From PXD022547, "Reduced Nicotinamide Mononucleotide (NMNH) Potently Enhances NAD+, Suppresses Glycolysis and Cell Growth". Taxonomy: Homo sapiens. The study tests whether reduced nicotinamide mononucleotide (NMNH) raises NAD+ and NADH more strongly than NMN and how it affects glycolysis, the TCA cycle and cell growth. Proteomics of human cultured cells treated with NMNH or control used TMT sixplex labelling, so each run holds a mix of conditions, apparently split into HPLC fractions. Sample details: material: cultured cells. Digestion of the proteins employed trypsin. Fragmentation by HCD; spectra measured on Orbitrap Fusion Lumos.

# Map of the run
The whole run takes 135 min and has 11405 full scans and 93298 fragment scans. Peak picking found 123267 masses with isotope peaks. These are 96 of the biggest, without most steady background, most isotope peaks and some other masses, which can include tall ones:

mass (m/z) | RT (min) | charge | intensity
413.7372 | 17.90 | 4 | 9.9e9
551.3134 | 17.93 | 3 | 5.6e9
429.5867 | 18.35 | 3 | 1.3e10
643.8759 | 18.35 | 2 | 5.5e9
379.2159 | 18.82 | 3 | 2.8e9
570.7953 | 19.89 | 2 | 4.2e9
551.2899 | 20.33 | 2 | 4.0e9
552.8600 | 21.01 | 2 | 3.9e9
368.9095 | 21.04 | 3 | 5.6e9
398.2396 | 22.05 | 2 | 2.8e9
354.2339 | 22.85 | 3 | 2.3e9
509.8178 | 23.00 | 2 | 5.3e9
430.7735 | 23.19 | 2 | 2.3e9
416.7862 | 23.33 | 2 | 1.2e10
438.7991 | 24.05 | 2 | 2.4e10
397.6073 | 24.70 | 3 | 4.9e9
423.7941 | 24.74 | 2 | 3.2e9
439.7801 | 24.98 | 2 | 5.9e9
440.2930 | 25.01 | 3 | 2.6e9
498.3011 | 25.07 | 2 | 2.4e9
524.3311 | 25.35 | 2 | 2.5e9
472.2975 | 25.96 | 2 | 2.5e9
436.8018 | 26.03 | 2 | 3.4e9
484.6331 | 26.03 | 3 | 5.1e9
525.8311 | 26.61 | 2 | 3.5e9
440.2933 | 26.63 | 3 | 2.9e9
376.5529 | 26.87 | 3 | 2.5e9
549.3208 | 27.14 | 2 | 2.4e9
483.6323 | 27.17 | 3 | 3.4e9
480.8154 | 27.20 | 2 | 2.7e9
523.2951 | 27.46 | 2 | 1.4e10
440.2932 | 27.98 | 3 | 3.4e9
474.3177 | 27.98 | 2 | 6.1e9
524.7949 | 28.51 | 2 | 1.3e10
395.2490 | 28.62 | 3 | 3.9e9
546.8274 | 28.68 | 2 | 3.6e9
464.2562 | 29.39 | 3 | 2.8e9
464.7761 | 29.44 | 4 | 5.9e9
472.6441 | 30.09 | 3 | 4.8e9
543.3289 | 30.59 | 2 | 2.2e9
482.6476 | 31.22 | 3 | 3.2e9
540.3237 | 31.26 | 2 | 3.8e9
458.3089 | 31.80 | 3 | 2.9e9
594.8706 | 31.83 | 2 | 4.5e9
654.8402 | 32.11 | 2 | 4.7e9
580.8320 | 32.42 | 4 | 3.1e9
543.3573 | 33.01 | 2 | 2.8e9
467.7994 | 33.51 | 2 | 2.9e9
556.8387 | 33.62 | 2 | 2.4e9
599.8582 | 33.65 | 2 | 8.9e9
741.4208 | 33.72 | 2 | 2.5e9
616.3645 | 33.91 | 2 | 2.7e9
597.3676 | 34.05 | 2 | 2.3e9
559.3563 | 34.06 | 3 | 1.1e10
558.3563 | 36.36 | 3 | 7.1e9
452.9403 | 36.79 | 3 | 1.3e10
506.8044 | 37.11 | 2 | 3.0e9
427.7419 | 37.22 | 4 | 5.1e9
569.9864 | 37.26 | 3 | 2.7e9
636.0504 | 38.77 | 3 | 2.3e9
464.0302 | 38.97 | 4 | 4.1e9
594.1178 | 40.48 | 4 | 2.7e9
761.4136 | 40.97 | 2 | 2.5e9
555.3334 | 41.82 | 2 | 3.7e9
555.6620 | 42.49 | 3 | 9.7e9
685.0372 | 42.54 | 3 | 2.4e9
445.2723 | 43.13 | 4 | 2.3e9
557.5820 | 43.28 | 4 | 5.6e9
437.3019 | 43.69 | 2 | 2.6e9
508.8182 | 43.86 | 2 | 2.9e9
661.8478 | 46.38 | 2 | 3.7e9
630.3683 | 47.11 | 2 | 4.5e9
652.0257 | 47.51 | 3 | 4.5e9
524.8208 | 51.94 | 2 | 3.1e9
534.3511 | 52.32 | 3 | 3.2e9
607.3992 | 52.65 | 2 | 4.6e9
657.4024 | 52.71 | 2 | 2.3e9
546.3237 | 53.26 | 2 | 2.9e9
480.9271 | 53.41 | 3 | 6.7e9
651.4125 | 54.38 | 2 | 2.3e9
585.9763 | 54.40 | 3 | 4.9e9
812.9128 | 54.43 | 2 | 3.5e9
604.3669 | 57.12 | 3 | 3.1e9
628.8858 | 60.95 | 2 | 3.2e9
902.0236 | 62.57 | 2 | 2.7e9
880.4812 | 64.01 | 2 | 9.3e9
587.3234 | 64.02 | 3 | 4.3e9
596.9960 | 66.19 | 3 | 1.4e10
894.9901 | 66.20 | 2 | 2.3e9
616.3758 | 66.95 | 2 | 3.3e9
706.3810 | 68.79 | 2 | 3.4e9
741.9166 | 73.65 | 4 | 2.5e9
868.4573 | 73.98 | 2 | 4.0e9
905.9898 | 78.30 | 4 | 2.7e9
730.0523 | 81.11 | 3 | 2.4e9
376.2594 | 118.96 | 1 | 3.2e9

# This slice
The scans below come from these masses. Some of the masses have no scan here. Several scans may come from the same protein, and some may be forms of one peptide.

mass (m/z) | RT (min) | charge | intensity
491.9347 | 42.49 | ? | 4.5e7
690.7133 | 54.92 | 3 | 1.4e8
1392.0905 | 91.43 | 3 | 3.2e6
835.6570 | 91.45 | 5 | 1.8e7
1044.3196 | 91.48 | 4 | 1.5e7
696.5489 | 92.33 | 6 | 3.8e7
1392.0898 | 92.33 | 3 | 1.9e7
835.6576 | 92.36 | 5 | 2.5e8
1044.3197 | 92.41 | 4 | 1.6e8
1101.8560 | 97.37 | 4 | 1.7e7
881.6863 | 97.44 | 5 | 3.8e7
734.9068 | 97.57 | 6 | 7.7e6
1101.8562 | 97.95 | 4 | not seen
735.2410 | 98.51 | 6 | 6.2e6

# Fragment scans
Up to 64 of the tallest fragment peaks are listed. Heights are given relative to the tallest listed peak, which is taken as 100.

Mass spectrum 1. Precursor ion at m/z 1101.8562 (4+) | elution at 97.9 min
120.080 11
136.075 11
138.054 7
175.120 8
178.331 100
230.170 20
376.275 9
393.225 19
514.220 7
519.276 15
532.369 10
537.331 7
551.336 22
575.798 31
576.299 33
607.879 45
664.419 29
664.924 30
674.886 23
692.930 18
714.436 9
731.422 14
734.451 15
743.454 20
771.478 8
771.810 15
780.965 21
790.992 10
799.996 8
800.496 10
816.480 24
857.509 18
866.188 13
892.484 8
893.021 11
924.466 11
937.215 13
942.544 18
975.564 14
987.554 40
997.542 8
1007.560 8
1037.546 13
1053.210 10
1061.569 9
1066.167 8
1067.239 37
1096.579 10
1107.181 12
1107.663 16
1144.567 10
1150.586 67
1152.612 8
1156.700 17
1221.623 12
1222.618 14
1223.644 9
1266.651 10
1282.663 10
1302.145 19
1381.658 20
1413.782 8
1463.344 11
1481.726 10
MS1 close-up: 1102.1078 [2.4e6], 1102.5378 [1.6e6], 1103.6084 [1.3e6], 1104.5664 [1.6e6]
Peak assignments:
mz,ion
1150.586,y10
607.879,b7++
576.299,y10++ isotope
575.798,y10++
664.924,b8++ isotope
664.419,b8++
551.336,b6++
230.170,cleaved tag
1381.658,y12
743.454,b10++
393.225,y3
942.544,b21+++
857.509,b12++
692.930,b9++
1156.700,b16++
771.810,b16+++ isotope
734.451,b10-H2O++
1222.618,y11 isotope
975.564,b22+++
1107.181,b15++
1221.623,y11
136.075,imm. Y
120.080,imm. F
893.021,b13++
1266.651,y21-NH3++
790.992,b11-H2O++
800.496,b11++ isotope
771.478,b16+++
799.996,b11++
175.120,y1
First choice: [TMT6plex]-K[TMT6plex]QSLGELIGTLN[Deamidated]AAK[TMT6plex]VPADTEVVC[Carbamidomethyl]APPTAYIDFAR
Estimated confidence: 0.98
Other contenders: none
Protein: Triosephosphate isomerase (TPI1, P60174)

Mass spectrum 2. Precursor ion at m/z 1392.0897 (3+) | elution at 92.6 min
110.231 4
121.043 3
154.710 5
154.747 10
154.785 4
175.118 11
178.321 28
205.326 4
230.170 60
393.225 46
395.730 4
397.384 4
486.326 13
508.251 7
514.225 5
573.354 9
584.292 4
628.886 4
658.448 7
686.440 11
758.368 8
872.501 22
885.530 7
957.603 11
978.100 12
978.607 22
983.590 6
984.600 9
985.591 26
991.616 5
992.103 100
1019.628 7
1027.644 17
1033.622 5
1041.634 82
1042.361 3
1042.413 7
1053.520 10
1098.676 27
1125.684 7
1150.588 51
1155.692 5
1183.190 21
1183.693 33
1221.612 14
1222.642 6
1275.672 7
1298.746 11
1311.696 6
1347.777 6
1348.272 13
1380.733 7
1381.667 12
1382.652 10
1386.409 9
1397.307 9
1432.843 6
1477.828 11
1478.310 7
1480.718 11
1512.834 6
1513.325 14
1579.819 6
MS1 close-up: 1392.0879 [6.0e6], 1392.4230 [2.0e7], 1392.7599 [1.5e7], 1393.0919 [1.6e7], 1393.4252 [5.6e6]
Compared with scan 1, the neutral mass is about 230.15 Da lighter. The peaks in common include that scan's y1, y3, y10, y11 and y12. Moved by the same mass, divided by the ion's charge: scan 1's b15++ to 992.103, b16++ to 1041.634.
Peak assignments:
mz,ion
992.103,b15++
1041.634,b16++
230.170,cleaved tag
1150.588,y10
393.225,y3
1183.693,b19++ isotope
1098.676,b8
985.591,b7
872.501,b6
1183.190,b19++
1513.325,b25++ isotope
1221.612,y11
486.326,b2
1348.272,b22++ isotope
1381.667,y12
1480.718,y13
686.440,b4
175.118,y1
1053.520,y9
573.354,b3
1386.409,parent-NH3+++
1397.307,b23++
658.448,a4
1125.684,b18++
508.251,y4
1579.819,y14
1512.834,b25++
1347.777,b22++
983.590,b15-NH3++
1155.692,b9
628.886,b10++
First choice: K[TMT6plex]QSLGELIGTLNAAK[TMT6plex]VPADTEVVC[Carbamidomethyl]APPTAYIDFAR
Estimated confidence: 0.60
Other contenders: [TMT6plex]-KQSLGELIGTLNAAK[TMT6plex]VPADTEVVC[Carbamidomethyl]APPTAYIDFAR, probability 0.40
Protein: Triosephosphate isomerase (TPI1, P60174)

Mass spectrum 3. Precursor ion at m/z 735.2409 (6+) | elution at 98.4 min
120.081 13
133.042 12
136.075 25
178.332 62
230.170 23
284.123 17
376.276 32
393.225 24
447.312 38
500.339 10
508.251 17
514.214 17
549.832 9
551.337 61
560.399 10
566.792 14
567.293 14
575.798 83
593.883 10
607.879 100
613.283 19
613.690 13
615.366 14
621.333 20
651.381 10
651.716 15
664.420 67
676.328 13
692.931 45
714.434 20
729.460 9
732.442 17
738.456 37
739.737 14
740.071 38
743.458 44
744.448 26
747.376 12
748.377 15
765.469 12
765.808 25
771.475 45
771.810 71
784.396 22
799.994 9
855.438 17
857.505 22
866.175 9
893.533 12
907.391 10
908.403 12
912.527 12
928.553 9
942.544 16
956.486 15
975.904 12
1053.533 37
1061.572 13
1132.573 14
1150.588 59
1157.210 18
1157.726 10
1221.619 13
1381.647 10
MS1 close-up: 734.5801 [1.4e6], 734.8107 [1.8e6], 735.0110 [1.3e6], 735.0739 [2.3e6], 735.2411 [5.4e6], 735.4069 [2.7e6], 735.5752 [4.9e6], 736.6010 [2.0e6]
Peak assignments:
mz,ion
607.879,b7++
575.798,y10++
771.810,b16+++ isotope
664.420,b8++
551.337,b6++
1150.588,y10
771.475,b16+++
692.931,b9++
743.458,b10++
1053.533,y9
738.456,b15+++
136.075,imm. Y
393.225,y3
230.170,cleaved tag
784.396,y6
857.505,b12++
621.333,y5
613.283,int PADTEV
514.214,int PADTE
855.438,y7
508.251,y4
284.123,int PAD
942.544,b21+++
956.486,y8
615.366,int N[Deamidated]AAK[TMT6plex]
567.293,y10-H2O++ isotope
1132.573,y10-H2O
566.792,y10-H2O++
1221.619,y11
120.081,imm. F
133.042,imm. C(cam)
500.339,int AAK[TMT6plex]
1381.647,y12
928.553,b14++
799.994,b11++
First choice: [TMT6plex]-K[TMT6plex]QSLGELIGTLN[Deamidated]AAK[TMT6plex]VPADTEVVC[Carbamidomethyl]APPTAYIDFAR as its M+2 isotope
Estimated confidence: 0.90
Other contenders: none
Protein: Triosephosphate isomerase (TPI1, P60174)

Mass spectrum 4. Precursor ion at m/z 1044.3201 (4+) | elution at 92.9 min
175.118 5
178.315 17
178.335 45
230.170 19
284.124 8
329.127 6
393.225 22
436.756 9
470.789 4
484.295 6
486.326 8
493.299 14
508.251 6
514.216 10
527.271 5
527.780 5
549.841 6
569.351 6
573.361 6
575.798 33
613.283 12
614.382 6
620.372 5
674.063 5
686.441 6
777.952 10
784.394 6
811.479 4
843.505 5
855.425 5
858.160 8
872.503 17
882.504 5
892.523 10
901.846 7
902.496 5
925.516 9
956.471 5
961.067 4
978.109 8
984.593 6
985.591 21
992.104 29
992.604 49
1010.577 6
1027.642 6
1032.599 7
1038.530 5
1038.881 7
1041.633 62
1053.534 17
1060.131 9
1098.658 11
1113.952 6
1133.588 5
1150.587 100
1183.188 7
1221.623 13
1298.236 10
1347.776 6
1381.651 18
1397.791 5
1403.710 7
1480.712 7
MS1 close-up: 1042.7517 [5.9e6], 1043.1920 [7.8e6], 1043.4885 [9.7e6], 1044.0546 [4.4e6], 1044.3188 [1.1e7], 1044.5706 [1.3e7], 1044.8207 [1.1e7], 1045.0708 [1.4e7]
Against scan 1, the neutral mass is about 230.14 Da lighter. Shared peaks include that scan's y1, y3, y10, y10++, y11 and y12. Moved by the same mass, divided by the ion's charge: that scan's b13++ to 777.952, b15++ to 992.104, b16++ to 1041.633.
Peak assignments:
mz,ion
1150.587,y10
1041.633,b16++
992.604,b15++ isotope
575.798,y10++
992.104,b15++
393.225,y3
985.591,b7
230.170,cleaved tag
1381.651,y12
1053.534,y9
872.503,b6
493.299,b7++
1221.623,y11
613.283,int PADTEV
1098.658,b8
514.216,int PADTE
1298.236,b21++
777.952,b13++
436.756,b6++
486.326,b2
284.124,int PAD
1480.712,y13
1183.188,b19++
1347.776,b22++
573.361,b3
686.441,b4
549.841,b8++
329.127,int C[Carbamidomethyl]AP
784.394,y6
508.251,y4
614.382,int NAAK[TMT6plex]
484.295,b7-H2O++
569.351,b9-H2O++
956.471,y8
855.425,y7
527.271,y9++
620.372,b10-NH3++
175.118,y1
First choice: K[TMT6plex]QSLGELIGTLNAAK[TMT6plex]VPADTEVVC[Carbamidomethyl]APPTAYIDFAR
Estimated confidence: 0.55
Other contenders: [TMT6plex]-KQSLGELIGTLNAAK[TMT6plex]VPADTEVVC[Carbamidomethyl]APPTAYIDFAR, probability 0.40
Protein: Triosephosphate isomerase (TPI1, P60174)

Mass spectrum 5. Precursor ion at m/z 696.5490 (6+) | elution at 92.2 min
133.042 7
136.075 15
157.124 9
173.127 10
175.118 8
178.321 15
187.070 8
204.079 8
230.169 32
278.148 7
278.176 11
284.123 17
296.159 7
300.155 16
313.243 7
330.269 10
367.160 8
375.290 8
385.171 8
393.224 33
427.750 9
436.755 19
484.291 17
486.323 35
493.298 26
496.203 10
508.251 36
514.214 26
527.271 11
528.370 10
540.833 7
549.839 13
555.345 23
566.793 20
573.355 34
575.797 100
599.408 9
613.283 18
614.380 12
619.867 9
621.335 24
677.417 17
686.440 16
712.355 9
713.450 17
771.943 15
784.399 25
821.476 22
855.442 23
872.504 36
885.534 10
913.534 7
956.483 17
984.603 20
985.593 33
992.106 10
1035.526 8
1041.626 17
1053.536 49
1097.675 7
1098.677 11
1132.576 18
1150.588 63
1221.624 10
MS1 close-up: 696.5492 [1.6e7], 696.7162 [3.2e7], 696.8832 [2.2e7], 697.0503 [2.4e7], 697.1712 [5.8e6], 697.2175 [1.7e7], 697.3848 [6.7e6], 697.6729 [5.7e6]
Relative to scan 1, the neutral mass is about 230.15 Da lighter. Recurring here: that scan's y1, y3, y10, y10++ and y11. Shifted by that mass, divided by the ion's charge: scan 1's b15++ to 992.106.
Peak assignments:
mz,ion
575.797,y10++
1150.588,y10
1053.536,y9
872.504,b6
508.251,y4
486.323,b2
573.355,b3
393.224,y3
985.593,b7
230.169,cleaved tag
493.298,b7++
514.214,int PADTE
784.399,y6
621.335,y5
555.345,b3-H2O
855.442,y7
566.793,y10-H2O++
436.755,b6++
613.283,int PADTEV
1132.576,y10-H2O
484.291,b7-H2O++
956.483,y8
284.123,int PAD
686.440,b4
300.155,int LGE
136.075,imm. Y
549.839,b8++
614.380,int NAAK[TMT6plex]
278.176,b3-H2O++
1098.677,b8
527.271,y9++
1221.624,y11
528.370,int AK[TMT6plex]V
330.269,a1
992.106,b15++
599.408,int AAK[TMT6plex]V
427.750,b6-H2O++
619.867,b10-H2O++
175.118,y1
385.171,int PADT
1035.526,y9-H2O
187.070,int GE
296.159,int PPT
278.148,int PPT-H2O
133.042,imm. C(cam)
540.833,b8-H2O++
First choice: K[TMT6plex]QSLGELIGTLNAAK[TMT6plex]VPADTEVVC[Carbamidomethyl]APPTAYIDFAR
Estimated confidence: 0.95
Other contenders: none
Protein: Triosephosphate isomerase (TPI1, P60174)

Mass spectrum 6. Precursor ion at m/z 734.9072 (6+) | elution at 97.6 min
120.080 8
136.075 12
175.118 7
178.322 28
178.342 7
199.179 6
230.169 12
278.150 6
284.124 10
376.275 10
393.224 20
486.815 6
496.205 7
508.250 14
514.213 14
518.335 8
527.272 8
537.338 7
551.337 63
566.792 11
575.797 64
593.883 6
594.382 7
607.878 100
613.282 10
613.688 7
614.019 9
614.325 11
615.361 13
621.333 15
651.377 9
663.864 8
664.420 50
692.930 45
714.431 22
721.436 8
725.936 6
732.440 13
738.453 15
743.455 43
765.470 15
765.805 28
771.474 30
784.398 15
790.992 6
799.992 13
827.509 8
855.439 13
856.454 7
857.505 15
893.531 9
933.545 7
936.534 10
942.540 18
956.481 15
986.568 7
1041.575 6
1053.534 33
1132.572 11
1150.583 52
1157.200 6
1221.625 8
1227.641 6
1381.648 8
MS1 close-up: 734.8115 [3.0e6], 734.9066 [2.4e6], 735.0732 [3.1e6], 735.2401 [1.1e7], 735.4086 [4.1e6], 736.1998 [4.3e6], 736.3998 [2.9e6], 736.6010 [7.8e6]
Same neutral mass as scan 1, in a different charge state and at about the same time. Shared peaks include scan 1's b16+++, b21+++, y1, y3, y10, y10++, y11 and y12.
Peak assignments:
mz,ion
607.878,b7++
575.797,y10++
551.337,b6++
1150.583,y10
664.420,b8++
692.930,b9++
743.455,b10++
1053.534,y9
771.474,b16+++
393.224,y3
942.540,b21+++
784.398,y6
857.505,b12++
621.333,y5
956.481,y8
738.453,b15+++
508.250,y4
514.213,int PADTE
855.439,y7
799.992,b11++
615.361,int N[Deamidated]AAK[TMT6plex]
136.075,imm. Y
230.169,cleaved tag
566.792,y10-H2O++
1132.572,y10-H2O
613.282,int PADTEV
284.124,int PAD
1381.648,y12
827.509,b18+++
1221.625,y11
527.272,y9++
120.080,imm. F
175.118,y1
486.815,b5++
790.992,b11-H2O++
First choice: [TMT6plex]-K[TMT6plex]QSLGELIGTLN[Deamidated]AAK[TMT6plex]VPADTEVVC[Carbamidomethyl]APPTAYIDFAR
Estimated confidence: 0.95
Other contenders: none
Protein: Triosephosphate isomerase (TPI1, P60174)

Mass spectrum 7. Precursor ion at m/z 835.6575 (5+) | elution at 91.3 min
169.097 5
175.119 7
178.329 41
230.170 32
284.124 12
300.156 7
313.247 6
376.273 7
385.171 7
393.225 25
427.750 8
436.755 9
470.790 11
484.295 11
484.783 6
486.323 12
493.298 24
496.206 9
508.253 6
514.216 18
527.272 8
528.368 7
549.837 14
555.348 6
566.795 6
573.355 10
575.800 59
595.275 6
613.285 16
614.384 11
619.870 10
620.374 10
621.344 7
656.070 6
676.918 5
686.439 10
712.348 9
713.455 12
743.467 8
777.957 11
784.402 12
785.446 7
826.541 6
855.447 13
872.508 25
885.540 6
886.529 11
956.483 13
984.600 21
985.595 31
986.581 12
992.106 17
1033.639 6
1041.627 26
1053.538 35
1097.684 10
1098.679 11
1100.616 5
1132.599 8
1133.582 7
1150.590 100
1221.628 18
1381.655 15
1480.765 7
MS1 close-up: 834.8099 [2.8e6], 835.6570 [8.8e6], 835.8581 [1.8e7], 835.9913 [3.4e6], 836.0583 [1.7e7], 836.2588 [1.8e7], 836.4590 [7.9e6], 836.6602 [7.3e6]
Same neutral mass as scan 5, in a different charge state. Shared peaks include that scan's y6, y7, y8, y9, y9++, y10, y10++ and y11.
Peak assignments:
mz,ion
1150.590,y10
575.800,y10++
1053.538,y9
230.170,cleaved tag
985.595,b7
1041.627,b16++
872.508,b6
393.225,y3
493.298,b7++
514.216,int PADTE
1221.628,y11
992.106,b15++
613.285,int PADTEV
1381.655,y12
549.837,b8++
855.447,y7
956.483,y8
486.323,b2
784.402,y6
284.124,int PAD
1098.679,b8
484.295,b7-H2O++
777.957,b13++
614.384,int NAAK[TMT6plex]
686.439,b4
620.374,b10-H2O++ isotope
619.870,b10-H2O++
573.355,b3
436.755,b6++
427.750,b6-H2O++
743.467,b5
527.272,y9++
300.156,int LGE
528.368,int AK[TMT6plex]V
621.344,y5
175.119,y1
385.171,int PADT
566.795,y10-H2O++
555.348,b3-H2O
508.253,y4
484.783,b7-NH3++
169.097,int PA
First choice: K[TMT6plex]QSLGELIGTLNAAK[TMT6plex]VPADTEVVC[Carbamidomethyl]APPTAYIDFAR
Estimated confidence: 0.95
Other contenders: none
Protein: Triosephosphate isomerase (TPI1, P60174)

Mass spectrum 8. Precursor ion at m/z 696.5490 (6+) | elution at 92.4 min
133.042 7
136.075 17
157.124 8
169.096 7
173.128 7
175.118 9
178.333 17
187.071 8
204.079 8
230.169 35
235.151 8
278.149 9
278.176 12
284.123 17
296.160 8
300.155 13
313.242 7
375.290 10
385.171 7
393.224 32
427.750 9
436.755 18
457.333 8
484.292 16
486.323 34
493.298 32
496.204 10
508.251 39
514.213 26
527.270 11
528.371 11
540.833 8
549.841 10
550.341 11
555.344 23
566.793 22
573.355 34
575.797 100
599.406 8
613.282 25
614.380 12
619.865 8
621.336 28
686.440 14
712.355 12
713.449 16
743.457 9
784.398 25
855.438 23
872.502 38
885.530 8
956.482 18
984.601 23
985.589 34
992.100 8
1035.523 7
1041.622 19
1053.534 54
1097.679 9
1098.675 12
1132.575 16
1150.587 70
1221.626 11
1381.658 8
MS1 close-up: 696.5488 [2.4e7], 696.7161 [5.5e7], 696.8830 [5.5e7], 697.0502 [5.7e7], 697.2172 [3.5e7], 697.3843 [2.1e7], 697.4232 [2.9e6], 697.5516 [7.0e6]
Same precursor as scan 5 and at about the same time. Recurring here: scan 5's y6, y7, y8, y9, y9++, y10, y10++ and y11.
Peak assignments:
mz,ion
575.797,y10++
1150.587,y10
1053.534,y9
508.251,y4
872.502,b6
230.169,cleaved tag
985.589,b7
573.355,b3
486.323,b2
493.298,b7++
393.224,y3
621.336,y5
514.213,int PADTE
613.282,int PADTEV
784.398,y6
555.344,b3-H2O
855.438,y7
566.793,y10-H2O++
436.755,b6++
956.482,y8
136.075,imm. Y
284.123,int PAD
1132.575,y10-H2O
484.292,b7-H2O++
686.440,b4
300.155,int LGE
1098.675,b8
614.380,int NAAK[TMT6plex]
278.176,b3-H2O++
527.270,y9++
1221.626,y11
550.341,b8++ isotope
528.371,int AK[TMT6plex]V
549.841,b8++
278.149,int PPT-H2O
743.457,b5
175.118,y1
427.750,b6-H2O++
1381.658,y12
992.100,b15++
540.833,b8-H2O++
235.151,b2-NH3++
187.071,int GE
619.865,b10-H2O++
599.406,int AAK[TMT6plex]V
457.333,int K[TMT6plex]V
296.160,int PPT
1035.523,y9-H2O
385.171,int PADT
169.096,int PA
133.042,imm. C(cam)
First choice: K[TMT6plex]QSLGELIGTLNAAK[TMT6plex]VPADTEVVC[Carbamidomethyl]APPTAYIDFAR
Estimated confidence: 0.95
Other contenders: none
Protein: Triosephosphate isomerase (TPI1, P60174)

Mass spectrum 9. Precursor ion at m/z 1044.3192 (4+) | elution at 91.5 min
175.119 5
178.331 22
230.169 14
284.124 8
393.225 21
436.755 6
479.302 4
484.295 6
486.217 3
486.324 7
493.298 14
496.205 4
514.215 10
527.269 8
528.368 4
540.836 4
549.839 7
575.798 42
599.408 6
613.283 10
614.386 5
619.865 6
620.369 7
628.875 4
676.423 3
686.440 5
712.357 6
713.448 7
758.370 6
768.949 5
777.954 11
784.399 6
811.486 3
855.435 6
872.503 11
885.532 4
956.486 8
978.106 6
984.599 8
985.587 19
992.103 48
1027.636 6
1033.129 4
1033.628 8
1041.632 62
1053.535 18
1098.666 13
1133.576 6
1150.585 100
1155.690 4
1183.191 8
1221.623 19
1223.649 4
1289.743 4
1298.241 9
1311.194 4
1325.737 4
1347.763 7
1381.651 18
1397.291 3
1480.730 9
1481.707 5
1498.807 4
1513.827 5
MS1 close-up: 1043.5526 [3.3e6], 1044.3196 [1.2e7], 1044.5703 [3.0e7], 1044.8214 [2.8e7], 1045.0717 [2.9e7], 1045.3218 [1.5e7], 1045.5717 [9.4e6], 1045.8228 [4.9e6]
The same neutral mass as scan 5, in a different charge state. A modification may sit on another residue here, which would move the fragments between the two sites. The peaks in common include that scan's y6, y7, y8, y9, y9++, y10, y10++ and y11.
Peak assignments:
mz,ion
1150.585,y10
1041.632,b16++
992.103,b15++
575.798,y10++
393.225,y3
1221.623,y11
985.587,b7
1381.651,y12
1053.535,y9
230.169,cleaved tag
493.298,b7++
1098.666,b8
872.503,b6
777.954,b13++
514.215,int PADTE
613.283,int PADTEV
1298.241,b21++
1480.730,y13
527.269,y9++
1033.628,b16-NH3++ isotope
956.486,y8
284.124,int PAD
1183.191,b19++
486.324,b2
549.839,b8++
620.369,b10-H2O++ isotope
1347.763,b22++
784.399,y6
855.435,y7
599.408,int AAK[TMT6plex]V
619.865,b10-H2O++
436.755,b6++
484.295,b7-H2O++
686.440,b4
175.119,y1
768.949,b13-H2O++
1033.129,b16-NH3++
628.875,b10++
540.836,b8-H2O++
1155.690,b9
528.368,int AK[TMT6plex]V
First choice: [TMT6plex]-KQSLGELIGTLNAAK[TMT6plex]VPADTEVVC[Carbamidomethyl]APPTAYIDFAR
Estimated confidence: 0.55
Other contenders: K[TMT6plex]QSLGELIGTLNAAK[TMT6plex]VPADTEVVC[Carbamidomethyl]APPTAYIDFAR, probability 0.40
Protein: Triosephosphate isomerase (TPI1, P60174)

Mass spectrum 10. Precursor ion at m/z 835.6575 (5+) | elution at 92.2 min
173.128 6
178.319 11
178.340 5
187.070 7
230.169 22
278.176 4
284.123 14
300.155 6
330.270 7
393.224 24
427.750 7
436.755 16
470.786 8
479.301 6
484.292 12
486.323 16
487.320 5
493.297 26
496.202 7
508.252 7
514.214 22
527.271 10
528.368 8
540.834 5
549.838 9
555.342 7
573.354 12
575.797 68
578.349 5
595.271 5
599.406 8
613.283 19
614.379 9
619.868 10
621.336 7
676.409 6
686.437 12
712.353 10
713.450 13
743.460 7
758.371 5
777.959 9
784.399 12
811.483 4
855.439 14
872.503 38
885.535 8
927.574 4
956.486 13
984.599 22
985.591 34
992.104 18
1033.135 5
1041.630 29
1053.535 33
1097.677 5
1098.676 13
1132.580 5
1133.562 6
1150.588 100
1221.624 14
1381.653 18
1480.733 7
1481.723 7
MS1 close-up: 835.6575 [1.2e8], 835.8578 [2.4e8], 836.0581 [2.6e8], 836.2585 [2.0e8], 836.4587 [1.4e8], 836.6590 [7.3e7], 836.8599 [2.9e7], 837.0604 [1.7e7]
The same precursor as scan 7. Recurring here: that scan's y7, y8, y9, y9++, y10, y10++, y11 and y12.
Peak assignments:
mz,ion
1150.588,y10
575.797,y10++
872.503,b6
985.591,b7
1053.535,y9
1041.630,b16++
493.297,b7++
393.224,y3
230.169,cleaved tag
514.214,int PADTE
613.283,int PADTEV
992.104,b15++
1381.653,y12
486.323,b2
436.755,b6++
1221.624,y11
284.123,int PAD
855.439,y7
1098.676,b8
956.486,y8
686.437,b4
573.354,b3
484.292,b7-H2O++
784.399,y6
527.271,y9++
619.868,b10-H2O++
614.379,int NAAK[TMT6plex]
549.838,b8++
777.959,b13++
528.368,int AK[TMT6plex]V
599.406,int AAK[TMT6plex]V
427.750,b6-H2O++
621.336,y5
555.342,b3-H2O
508.252,y4
743.460,b5
330.270,a1
1480.733,y13
187.070,int GE
1133.562,y10-NH3
300.155,int LGE
676.409,b11-H2O++
1132.580,y10-H2O
578.349,b9++
540.834,b8-H2O++
278.176,b3-H2O++
First choice: K[TMT6plex]QSLGELIGTLNAAK[TMT6plex]VPADTEVVC[Carbamidomethyl]APPTAYIDFAR
Estimated confidence: 0.98
Other contenders: none
Protein: Triosephosphate isomerase (TPI1, P60174)

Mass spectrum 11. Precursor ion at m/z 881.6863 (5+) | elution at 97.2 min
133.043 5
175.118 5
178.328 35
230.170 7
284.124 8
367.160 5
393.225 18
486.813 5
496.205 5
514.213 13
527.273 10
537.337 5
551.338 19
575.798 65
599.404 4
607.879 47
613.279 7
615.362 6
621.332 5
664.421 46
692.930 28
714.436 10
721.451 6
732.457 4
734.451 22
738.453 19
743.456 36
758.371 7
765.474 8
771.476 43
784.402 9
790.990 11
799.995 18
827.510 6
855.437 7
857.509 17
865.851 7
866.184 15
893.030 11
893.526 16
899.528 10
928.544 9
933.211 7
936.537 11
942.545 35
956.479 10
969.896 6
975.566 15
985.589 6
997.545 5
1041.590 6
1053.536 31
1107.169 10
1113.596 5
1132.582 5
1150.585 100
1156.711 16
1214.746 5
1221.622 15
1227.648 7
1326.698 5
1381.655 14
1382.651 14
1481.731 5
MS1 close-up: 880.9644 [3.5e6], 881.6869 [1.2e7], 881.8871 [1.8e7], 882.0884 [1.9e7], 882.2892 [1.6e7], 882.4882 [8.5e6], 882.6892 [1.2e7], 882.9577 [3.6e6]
Same neutral mass as scan 1, at another charge. The peaks in common include that scan's b21+++, b22+++, y1, y3, y10, y10++, y11 and y12.
Peak assignments:
mz,ion
1150.585,y10
575.798,y10++
607.879,b7++
664.421,b8++
771.476,b16+++
743.456,b10++
942.545,b21+++
1053.536,y9
692.930,b9++
734.451,b10-H2O++
738.453,b15+++
551.338,b6++
393.225,y3
799.995,b11++
857.509,b12++
893.526,b13++ isotope
1156.711,b16++
866.184,b19+++ isotope
975.566,b22+++
1221.622,y11
1382.651,y12 isotope
1381.655,y12
514.213,int PADTE
790.990,b11-H2O++
893.030,b13++
527.273,y9++
956.479,y8
1107.169,b15++
899.528,b20+++
928.544,b14++
784.402,y6
284.124,int PAD
855.437,y7
613.279,int PADTEV
865.851,b19+++
230.170,cleaved tag
827.510,b18+++
615.362,int N[Deamidated]AAK[TMT6plex]
1214.746,b7
175.118,y1
133.043,imm. C(cam)
1132.582,y10-H2O
621.332,y5
486.813,b5++
599.404,int AAK[TMT6plex]V
First choice: [TMT6plex]-K[TMT6plex]QSLGELIGTLN[Deamidated]AAK[TMT6plex]VPADTEVVC[Carbamidomethyl]APPTAYIDFAR
Estimated confidence: 0.99
Other contenders: none
Protein: Triosephosphate isomerase (TPI1, P60174)

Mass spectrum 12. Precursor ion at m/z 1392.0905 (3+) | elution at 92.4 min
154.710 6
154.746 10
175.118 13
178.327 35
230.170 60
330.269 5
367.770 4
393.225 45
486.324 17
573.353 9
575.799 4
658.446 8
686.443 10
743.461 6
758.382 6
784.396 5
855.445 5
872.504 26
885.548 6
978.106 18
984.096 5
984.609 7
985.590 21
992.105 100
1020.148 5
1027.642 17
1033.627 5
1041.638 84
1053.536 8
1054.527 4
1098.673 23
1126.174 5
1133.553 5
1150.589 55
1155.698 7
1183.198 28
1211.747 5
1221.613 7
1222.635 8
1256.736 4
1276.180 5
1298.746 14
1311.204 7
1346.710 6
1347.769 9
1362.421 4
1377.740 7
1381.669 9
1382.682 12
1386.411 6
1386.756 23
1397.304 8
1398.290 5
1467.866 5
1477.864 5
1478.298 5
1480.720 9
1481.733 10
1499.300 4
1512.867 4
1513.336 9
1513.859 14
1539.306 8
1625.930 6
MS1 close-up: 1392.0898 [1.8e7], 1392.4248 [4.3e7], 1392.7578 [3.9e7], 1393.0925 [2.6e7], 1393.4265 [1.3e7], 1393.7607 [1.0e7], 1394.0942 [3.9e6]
The same neutral mass as scan 5, in a different charge state and at about the same time. Recurring here: scan 5's y1, y3, y6, y7, y9, y10, y10++ and y11.
Peak assignments:
mz,ion
992.105,b15++
1041.638,b16++
230.170,cleaved tag
1150.589,y10
393.225,y3
1183.198,b19++
872.504,b6
1098.673,b8
1386.756,parent-NH3+++ isotope
985.590,b7
486.324,b2
175.118,y1
1382.682,y12 isotope
1481.733,y13 isotope
686.443,b4
1381.669,y12
573.353,b3
1347.769,b22++
1480.720,y13
658.446,a4
1053.536,y9
1397.304,b23++
1221.613,y11
1155.698,b9
1386.411,parent-NH3+++
743.461,b5
1625.930,b14
784.396,y6
330.269,a1
855.445,y7
1133.553,y10-NH3
575.799,y10++
1512.867,b25++
1256.736,b10
First choice: K[TMT6plex]QSLGELIGTLNAAK[TMT6plex]VPADTEVVC[Carbamidomethyl]APPTAYIDFAR
Estimated confidence: 0.75
Other contenders: [TMT6plex]-KQSLGELIGTLNAAK[TMT6plex]VPADTEVVC[Carbamidomethyl]APPTAYIDFAR, probability 0.20
Protein: Triosephosphate isomerase (TPI1, P60174)

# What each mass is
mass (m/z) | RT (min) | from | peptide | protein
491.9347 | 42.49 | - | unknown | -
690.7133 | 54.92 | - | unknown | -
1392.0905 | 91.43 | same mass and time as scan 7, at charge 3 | K[TMT6plex]QSLGELIGTLNAAK[TMT6plex]VPADTEVVC[Carbamidomethyl]APPTAYIDFAR | TPI1
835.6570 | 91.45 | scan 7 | K[TMT6plex]QSLGELIGTLNAAK[TMT6plex]VPADTEVVC[Carbamidomethyl]APPTAYIDFAR | TPI1
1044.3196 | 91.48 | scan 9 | [TMT6plex]-KQSLGELIGTLNAAK[TMT6plex]VPADTEVVC[Carbamidomethyl]APPTAYIDFAR (site uncertain) | TPI1
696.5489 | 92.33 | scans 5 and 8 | K[TMT6plex]QSLGELIGTLNAAK[TMT6plex]VPADTEVVC[Carbamidomethyl]APPTAYIDFAR | TPI1
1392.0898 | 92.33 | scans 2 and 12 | K[TMT6plex]QSLGELIGTLNAAK[TMT6plex]VPADTEVVC[Carbamidomethyl]APPTAYIDFAR (site uncertain) | TPI1
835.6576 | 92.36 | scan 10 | K[TMT6plex]QSLGELIGTLNAAK[TMT6plex]VPADTEVVC[Carbamidomethyl]APPTAYIDFAR | TPI1
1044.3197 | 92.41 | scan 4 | K[TMT6plex]QSLGELIGTLNAAK[TMT6plex]VPADTEVVC[Carbamidomethyl]APPTAYIDFAR (site uncertain) | TPI1
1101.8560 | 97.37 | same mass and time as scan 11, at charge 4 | [TMT6plex]-K[TMT6plex]QSLGELIGTLN[Deamidated]AAK[TMT6plex]VPADTEVVC[Carbamidomethyl]APPTAYIDFAR | TPI1
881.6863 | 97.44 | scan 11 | [TMT6plex]-K[TMT6plex]QSLGELIGTLN[Deamidated]AAK[TMT6plex]VPADTEVVC[Carbamidomethyl]APPTAYIDFAR | TPI1
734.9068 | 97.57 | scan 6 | [TMT6plex]-K[TMT6plex]QSLGELIGTLN[Deamidated]AAK[TMT6plex]VPADTEVVC[Carbamidomethyl]APPTAYIDFAR | TPI1
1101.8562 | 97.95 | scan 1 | [TMT6plex]-K[TMT6plex]QSLGELIGTLN[Deamidated]AAK[TMT6plex]VPADTEVVC[Carbamidomethyl]APPTAYIDFAR | TPI1
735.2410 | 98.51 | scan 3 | [TMT6plex]-K[TMT6plex]QSLGELIGTLN[Deamidated]AAK[TMT6plex]VPADTEVVC[Carbamidomethyl]APPTAYIDFAR as its M+2 isotope | TPI1